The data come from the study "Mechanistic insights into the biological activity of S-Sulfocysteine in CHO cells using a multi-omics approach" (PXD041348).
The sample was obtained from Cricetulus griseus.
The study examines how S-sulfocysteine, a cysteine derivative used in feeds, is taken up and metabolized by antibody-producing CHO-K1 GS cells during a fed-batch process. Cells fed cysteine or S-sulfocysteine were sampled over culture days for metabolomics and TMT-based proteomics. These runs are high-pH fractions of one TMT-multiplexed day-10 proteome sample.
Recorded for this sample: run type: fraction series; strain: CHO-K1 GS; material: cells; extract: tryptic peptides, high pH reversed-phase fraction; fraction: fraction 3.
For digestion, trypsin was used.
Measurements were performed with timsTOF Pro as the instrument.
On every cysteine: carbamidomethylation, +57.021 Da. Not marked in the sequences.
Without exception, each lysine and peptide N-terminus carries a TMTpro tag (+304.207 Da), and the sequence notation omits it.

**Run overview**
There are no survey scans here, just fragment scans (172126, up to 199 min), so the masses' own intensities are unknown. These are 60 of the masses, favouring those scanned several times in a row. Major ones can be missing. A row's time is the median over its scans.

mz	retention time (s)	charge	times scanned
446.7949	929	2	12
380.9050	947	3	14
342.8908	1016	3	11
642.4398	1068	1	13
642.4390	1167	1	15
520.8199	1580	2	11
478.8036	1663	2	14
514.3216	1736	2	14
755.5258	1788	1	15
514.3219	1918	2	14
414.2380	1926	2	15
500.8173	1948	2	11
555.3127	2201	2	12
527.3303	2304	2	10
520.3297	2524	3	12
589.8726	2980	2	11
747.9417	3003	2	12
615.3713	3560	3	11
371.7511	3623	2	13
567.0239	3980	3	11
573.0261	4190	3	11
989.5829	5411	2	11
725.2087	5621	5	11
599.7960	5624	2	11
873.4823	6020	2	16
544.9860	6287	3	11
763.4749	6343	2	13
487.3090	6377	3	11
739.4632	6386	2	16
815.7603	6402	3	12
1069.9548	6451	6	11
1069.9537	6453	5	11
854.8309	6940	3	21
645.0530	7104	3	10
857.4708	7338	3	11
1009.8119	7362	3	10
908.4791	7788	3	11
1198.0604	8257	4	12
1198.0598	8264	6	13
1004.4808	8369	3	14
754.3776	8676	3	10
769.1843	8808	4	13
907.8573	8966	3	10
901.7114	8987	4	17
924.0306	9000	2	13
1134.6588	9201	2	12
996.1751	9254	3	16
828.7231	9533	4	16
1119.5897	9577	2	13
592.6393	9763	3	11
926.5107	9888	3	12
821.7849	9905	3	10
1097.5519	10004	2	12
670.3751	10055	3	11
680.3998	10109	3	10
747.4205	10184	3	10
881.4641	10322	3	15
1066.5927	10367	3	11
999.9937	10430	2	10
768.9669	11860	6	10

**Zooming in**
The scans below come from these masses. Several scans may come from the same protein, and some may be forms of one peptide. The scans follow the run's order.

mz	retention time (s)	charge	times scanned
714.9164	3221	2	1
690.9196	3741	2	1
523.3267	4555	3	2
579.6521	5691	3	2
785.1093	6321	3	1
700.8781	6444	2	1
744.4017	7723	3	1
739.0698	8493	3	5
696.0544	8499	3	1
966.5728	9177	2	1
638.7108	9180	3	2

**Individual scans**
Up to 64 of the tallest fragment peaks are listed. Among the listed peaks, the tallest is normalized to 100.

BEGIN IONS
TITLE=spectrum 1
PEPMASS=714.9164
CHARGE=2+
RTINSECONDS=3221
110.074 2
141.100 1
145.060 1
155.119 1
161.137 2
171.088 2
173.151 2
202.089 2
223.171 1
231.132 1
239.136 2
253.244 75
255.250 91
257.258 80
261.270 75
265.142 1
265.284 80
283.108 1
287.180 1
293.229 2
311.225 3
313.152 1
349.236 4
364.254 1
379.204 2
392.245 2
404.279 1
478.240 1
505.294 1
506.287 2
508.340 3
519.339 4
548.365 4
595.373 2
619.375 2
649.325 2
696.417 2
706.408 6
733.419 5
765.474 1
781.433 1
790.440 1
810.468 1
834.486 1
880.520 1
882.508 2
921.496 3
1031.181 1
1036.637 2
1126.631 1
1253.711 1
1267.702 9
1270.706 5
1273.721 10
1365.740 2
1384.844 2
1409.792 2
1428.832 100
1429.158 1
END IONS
Matched peaks:
* 508.340 = y2 +GK
* 595.373 = y3 +S
* 696.417 = y4 +T
* 810.468 = y5 +N
* 392.245 = b1 +S
* 506.287 = b2 +N
* 619.375 = b3 +L
* 733.419 = b4 +N
* 921.496 = b6 +TS
* 364.254 = a1
* 706.408 = prec-17^2
* 1428.832 = prec
Peptide call: SNLNTSGK, probability 90%

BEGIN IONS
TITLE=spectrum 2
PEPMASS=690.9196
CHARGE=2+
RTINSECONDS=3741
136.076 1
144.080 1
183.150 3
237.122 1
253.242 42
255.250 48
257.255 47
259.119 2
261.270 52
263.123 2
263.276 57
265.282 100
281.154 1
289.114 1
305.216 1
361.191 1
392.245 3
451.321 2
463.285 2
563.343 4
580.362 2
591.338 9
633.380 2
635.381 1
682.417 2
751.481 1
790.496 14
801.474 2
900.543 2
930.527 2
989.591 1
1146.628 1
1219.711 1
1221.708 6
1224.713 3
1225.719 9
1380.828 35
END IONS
Matched peaks:
* 451.321 = y1 +K
* 580.362 = y2 +E
* 790.496 = y4 +PI
* 989.591 = y6 +AQ
* 392.245 = b1 +S
* 463.285 = b2 +A
* 591.338 = b3 +Q
* 801.474 = b5 +PI
* 930.527 = b6 +E
* 900.543 = y5-18
* 563.343 = a3
* 682.417 = prec-17^2
* 1380.828 = prec
* 305.216 = cleaved tag
Peptide call: SAQPIEK, probability 90%

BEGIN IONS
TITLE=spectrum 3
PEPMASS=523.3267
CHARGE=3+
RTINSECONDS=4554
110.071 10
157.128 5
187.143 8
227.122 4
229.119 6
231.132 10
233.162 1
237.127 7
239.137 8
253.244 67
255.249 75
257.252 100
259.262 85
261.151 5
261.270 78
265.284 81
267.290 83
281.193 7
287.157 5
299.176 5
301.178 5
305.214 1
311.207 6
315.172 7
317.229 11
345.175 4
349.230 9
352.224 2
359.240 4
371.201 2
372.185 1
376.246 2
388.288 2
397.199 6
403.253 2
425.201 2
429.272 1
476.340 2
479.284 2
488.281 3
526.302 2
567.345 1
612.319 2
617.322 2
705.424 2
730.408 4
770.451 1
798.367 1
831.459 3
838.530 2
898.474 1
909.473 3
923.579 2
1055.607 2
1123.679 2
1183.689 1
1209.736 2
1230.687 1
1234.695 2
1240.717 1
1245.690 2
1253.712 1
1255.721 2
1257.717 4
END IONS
Matched peaks:
* 359.240 = y3 +AIR
* 488.281 = y4 +E
* 617.322 = y5 +E
* 730.408 = y6 +L
* 831.459 = y7 +T
* 1209.736 = b5
* 305.214 = cleaved tag
Peptide call: KTLEEAIR, probability 90%

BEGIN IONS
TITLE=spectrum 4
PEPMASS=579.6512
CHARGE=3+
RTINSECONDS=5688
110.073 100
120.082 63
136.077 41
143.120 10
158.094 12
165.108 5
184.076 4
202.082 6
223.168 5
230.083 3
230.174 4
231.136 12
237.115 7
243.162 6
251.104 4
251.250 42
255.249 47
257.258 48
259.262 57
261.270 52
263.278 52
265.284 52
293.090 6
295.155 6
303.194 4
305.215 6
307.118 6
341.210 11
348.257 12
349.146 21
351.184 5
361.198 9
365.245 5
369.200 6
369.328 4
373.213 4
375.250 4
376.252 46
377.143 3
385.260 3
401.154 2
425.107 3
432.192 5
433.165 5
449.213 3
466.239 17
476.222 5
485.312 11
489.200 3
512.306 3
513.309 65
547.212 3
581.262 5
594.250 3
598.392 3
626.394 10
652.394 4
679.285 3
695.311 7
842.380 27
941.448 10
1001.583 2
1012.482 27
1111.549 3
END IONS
Matched peaks:
* 466.239 = y3 +YQR
* 581.262 = y4 +D
* 695.311 = y5 +N
* 842.380 = y6 +F
* 941.448 = y7 +V
* 1012.482 = y8 +A
* 1111.549 = y9 +V
* 376.252 = b1 +A
* 513.309 = b2 +H
* 626.394 = b3 +L
* 158.094 = y1-17
* 449.213 = y3-17
* 348.257 = a1
* 485.312 = a2
* 598.392 = a3
* 377.143 = internal FND
* 110.073 = imm(H)
* 120.082 = imm(F)
* 136.077 = imm(Y)
* 305.215 = cleaved tag
Peptide call: AHLVAVFNDYQR, probability 99%

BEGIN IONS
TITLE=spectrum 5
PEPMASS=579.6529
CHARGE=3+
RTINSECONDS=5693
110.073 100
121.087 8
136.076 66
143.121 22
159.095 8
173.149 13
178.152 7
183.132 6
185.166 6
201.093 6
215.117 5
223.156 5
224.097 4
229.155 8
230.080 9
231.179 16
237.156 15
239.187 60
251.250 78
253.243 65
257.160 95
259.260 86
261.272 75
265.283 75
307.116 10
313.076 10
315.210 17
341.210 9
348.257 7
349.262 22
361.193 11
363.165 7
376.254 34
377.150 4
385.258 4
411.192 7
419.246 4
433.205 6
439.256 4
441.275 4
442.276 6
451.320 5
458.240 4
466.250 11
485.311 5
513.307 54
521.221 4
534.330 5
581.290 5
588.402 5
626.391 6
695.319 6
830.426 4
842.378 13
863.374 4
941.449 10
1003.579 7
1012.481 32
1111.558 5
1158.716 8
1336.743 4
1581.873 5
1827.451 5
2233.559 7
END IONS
The same precursor as scan 4 and at about the same time. Shared peaks include that scan's b2, b3, y3, y5, y6, y7, y8 and y9.
Matched peaks:
* 466.250 = y3 +YQR
* 695.319 = y5 +ND
* 842.378 = y6 +F
* 941.449 = y7 +V
* 1012.481 = y8 +A
* 1111.558 = y9 +V
* 376.254 = b1 +A
* 513.307 = b2 +H
* 257.160 = b2^2
* 626.391 = b3 +L
* 348.257 = a1
* 485.311 = a2
* 110.073 = imm(H)
* 136.076 = imm(Y)
Peptide call: AHLVAVFNDYQR, probability 99%

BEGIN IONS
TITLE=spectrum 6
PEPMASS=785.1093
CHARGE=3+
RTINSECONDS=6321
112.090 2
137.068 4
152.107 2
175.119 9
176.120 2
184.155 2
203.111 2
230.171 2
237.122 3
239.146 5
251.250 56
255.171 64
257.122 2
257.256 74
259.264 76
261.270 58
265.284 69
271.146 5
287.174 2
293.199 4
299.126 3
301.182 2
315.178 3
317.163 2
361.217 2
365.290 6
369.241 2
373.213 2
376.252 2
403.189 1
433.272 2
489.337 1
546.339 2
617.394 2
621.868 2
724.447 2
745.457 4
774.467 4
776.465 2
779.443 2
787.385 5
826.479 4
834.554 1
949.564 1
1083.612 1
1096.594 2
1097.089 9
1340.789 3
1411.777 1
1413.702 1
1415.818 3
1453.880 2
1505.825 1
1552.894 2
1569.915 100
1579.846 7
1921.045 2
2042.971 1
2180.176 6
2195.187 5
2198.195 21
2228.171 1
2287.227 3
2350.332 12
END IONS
Matched peaks:
* 175.119 = y1 +R
* 834.554 = y4 +KLN
* 949.564 = y5 +D
* 1579.846 = y11
* 1921.045 = y14 +LLD
* 433.272 = b1 +Q
* 774.467 = b4 +LLD
* 779.443 = prec-17^3
* 176.120 = y1+i
Peptide call: QLLDSGVCQVDKLNR, probability 90%

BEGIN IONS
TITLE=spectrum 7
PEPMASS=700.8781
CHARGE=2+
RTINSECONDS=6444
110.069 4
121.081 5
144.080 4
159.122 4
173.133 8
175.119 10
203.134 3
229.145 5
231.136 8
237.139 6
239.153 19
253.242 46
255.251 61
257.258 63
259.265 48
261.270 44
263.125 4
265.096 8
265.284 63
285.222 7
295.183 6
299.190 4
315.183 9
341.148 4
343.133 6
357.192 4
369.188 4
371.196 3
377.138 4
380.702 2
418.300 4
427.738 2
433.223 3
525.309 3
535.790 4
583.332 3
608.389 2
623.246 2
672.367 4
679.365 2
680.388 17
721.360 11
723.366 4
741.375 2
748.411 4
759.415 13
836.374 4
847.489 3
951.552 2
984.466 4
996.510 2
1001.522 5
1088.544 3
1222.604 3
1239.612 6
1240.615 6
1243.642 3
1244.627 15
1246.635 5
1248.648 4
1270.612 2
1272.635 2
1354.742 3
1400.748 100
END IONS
Matched peaks: -
Peptide call: unidentified

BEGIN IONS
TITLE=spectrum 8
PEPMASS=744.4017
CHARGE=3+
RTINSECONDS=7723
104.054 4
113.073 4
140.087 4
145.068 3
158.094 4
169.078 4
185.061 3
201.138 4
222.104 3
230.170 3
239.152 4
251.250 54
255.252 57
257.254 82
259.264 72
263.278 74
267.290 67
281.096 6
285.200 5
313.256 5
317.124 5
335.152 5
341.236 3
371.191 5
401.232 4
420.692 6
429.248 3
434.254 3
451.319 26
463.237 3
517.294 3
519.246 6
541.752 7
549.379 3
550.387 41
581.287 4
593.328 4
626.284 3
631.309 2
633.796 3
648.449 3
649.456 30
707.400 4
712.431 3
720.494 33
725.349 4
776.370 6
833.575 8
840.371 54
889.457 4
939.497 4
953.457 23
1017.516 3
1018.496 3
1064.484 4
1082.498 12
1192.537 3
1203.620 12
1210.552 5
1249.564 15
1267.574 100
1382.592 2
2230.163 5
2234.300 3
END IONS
Matched peaks:
* 451.319 = y1 +K
* 550.387 = y2 +V
* 649.456 = y3 +V
* 720.494 = y4 +A
* 833.575 = y5 +L
* 434.254 = b1 +E
* 581.287 = b2 +M[Oxidation]
* 725.349 = b4 +SG
* 840.371 = b5 +D
* 953.457 = b6 +L
* 1082.498 = b7 +E
* 1210.552 = b8 +Q
* 1267.574 = b9 +G
* 517.294 = b2-64
* 776.370 = b5-64
* 889.457 = b6-64
* 1018.496 = b7-64
* 1064.484 = b7-18
* 1192.537 = b8-18
* 1249.564 = b9-18
* 371.191 = internal LEQ
* 104.054 = imm(M)
Peptide call: EM[Oxidation]SGDLEQGMLAVVK, probability 99%

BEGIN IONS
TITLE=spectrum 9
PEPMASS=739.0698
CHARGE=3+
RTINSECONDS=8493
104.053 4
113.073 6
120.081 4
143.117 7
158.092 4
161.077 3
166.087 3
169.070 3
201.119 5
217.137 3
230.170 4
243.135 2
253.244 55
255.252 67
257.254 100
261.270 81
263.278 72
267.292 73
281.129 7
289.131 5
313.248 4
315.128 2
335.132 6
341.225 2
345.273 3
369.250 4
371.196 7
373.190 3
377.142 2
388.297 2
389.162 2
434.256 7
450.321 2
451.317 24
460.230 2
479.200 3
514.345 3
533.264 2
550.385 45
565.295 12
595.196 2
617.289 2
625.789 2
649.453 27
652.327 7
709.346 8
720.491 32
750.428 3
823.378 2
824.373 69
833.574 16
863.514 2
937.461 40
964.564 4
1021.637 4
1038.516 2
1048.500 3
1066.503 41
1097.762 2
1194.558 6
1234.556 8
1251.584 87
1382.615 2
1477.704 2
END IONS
Relative to scan 8, the neutral mass is about 16.00 Da lighter. Recurring here: scan 8's b1, y1, y2, y3, y4 and y5. Shifted by that mass: that scan's b2 to 565.295, b4 to 709.346, b5 to 824.373, b6 to 937.461, b7 to 1066.503.
Matched peaks:
* 451.317 = y1 +K
* 550.385 = y2 +V
* 649.453 = y3 +V
* 720.491 = y4 +A
* 833.574 = y5 +L
* 1021.637 = y7 +GM
* 434.256 = b1 +E
* 565.295 = b2 +M
* 652.327 = b3 +S
* 709.346 = b4 +G
* 824.373 = b5 +D
* 937.461 = b6 +L
* 1066.503 = b7 +E
* 1194.558 = b8 +Q
* 1251.584 = b9 +G
* 1382.615 = b10 +M
* 1048.500 = b7-18
* 1234.556 = b9-17
* 1477.704 = b11-18
* 243.135 = internal LE
* 315.128 = internal EQG
* 373.190 = internal GMLA
* 104.053 = imm(M)
Peptide call: EMSGDLEQGMLAVVK, probability 99%

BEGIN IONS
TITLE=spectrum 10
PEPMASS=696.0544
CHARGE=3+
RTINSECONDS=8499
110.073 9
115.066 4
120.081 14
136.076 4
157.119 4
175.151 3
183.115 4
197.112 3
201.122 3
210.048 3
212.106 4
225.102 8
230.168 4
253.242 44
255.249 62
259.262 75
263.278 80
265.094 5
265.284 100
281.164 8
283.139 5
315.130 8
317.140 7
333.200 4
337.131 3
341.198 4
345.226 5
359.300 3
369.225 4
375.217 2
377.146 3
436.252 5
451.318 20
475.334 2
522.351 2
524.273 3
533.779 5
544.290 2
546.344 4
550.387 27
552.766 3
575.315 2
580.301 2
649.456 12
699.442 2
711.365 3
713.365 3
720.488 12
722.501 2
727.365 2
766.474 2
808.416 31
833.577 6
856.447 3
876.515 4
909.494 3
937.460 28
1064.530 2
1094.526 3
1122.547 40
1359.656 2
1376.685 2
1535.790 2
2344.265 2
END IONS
Relative to scan 9, the neutral mass is about 129.05 Da lighter. The peaks in common include scan 9's y1, y2, y3, y4 and y5. Shifted by that mass: that scan's b2 to 436.252 (b1 here), b4 to 580.301 (b3 here), b6 to 808.416 (b5 here), b7 to 937.460 (b6 here), b9 to 1122.547 (b8 here).
Matched peaks:
* 451.318 = y1 +K
* 550.387 = y2 +V
* 649.456 = y3 +V
* 720.488 = y4 +A
* 833.577 = y5 +L
* 436.252 = b1 +M
* 580.301 = b3 +SG
* 808.416 = b5 +DL
* 937.460 = b6 +E
* 1122.547 = b8 +QG
* 315.130 = internal EQG
Peptide call: MSGDLEQGMLAVVK, probability 99%

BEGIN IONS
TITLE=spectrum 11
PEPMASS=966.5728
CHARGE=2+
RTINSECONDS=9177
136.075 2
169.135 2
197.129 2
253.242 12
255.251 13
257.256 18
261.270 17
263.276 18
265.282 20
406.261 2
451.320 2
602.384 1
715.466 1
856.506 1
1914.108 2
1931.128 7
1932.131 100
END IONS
Matched peaks:
* 451.320 = y1 +K
* 856.506 = y4 +YEI
* 406.261 = b1 +T
* 602.384 = b3 +PV
* 715.466 = b4 +L
* 1932.131 = prec
* 136.075 = imm(Y)
Peptide call: TPVLFDVYEIK, probability 90%

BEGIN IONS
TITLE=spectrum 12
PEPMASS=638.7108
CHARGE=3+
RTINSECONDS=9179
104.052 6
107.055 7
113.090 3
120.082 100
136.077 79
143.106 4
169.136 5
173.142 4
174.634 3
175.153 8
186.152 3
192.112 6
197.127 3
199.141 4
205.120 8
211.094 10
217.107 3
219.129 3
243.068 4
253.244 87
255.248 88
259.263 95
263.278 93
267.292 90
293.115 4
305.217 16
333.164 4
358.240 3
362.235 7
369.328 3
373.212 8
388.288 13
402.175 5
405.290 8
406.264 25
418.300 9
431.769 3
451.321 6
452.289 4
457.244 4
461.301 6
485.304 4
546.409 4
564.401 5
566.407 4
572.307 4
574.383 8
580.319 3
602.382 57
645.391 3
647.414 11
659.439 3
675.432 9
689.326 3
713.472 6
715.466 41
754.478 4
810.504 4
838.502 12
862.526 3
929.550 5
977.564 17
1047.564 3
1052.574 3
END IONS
Compared with scan 11, the neutral mass is about 18.02 Da lighter. Recurring here: that scan's b1, b3, b4 and y1. Moved by the same mass: that scan's y4 to 838.502.
Matched peaks:
* 451.321 = y1 +K
* 564.401 = y2 +I
* 675.432 = y3 +E[Dehydrated]
* 838.502 = y4 +Y
* 1052.574 = y6 +DV
* 406.264 = b1 +T
* 602.382 = b3 +PV
* 715.466 = b4 +L
* 862.526 = b5 +F
* 977.564 = b6 +D
* 485.304 = b2-18
* 574.383 = a3
* 572.307 = internal PVLFD
* 120.082 = imm(F)
* 136.077 = imm(Y)
Peptide call: TPVLFDVYE[Dehydrated]IK, probability 90%

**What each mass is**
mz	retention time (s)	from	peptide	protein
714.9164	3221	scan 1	SNLNTSGK	CCR4-NOT transcription complex subunit 2 (A0A9J7F550)
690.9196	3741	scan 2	SAQPIEK	Cdk6
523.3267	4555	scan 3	KTLEEAIR	Anxa11
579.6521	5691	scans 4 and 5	AHLVAVFNDYQR	Anxa11
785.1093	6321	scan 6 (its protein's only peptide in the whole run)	QLLDSGVCQVDKLNR	Dedicator of cytokinesis protein 7 (G3H6A4) (rests on one peptide)
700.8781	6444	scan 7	unlabelled	-
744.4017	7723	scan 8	EM[Oxidation]SGDLEQGMLAVVK	Anxa11
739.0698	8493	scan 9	EMSGDLEQGMLAVVK	Anxa11
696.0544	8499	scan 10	MSGDLEQGMLAVVK	Anxa11
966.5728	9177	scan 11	TPVLFDVYEIK	Anxa11
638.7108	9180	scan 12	TPVLFDVYE[Dehydrated]IK	Anxa11

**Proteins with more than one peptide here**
- Scans 3, 4, 5, 8, 9, 10, 11 and 12: 5 peptides of Annexin (Anxa11, G3HHA9). These scans cover residues 270-280, 318-325, 387-398 and 411-425 of its 503 residues.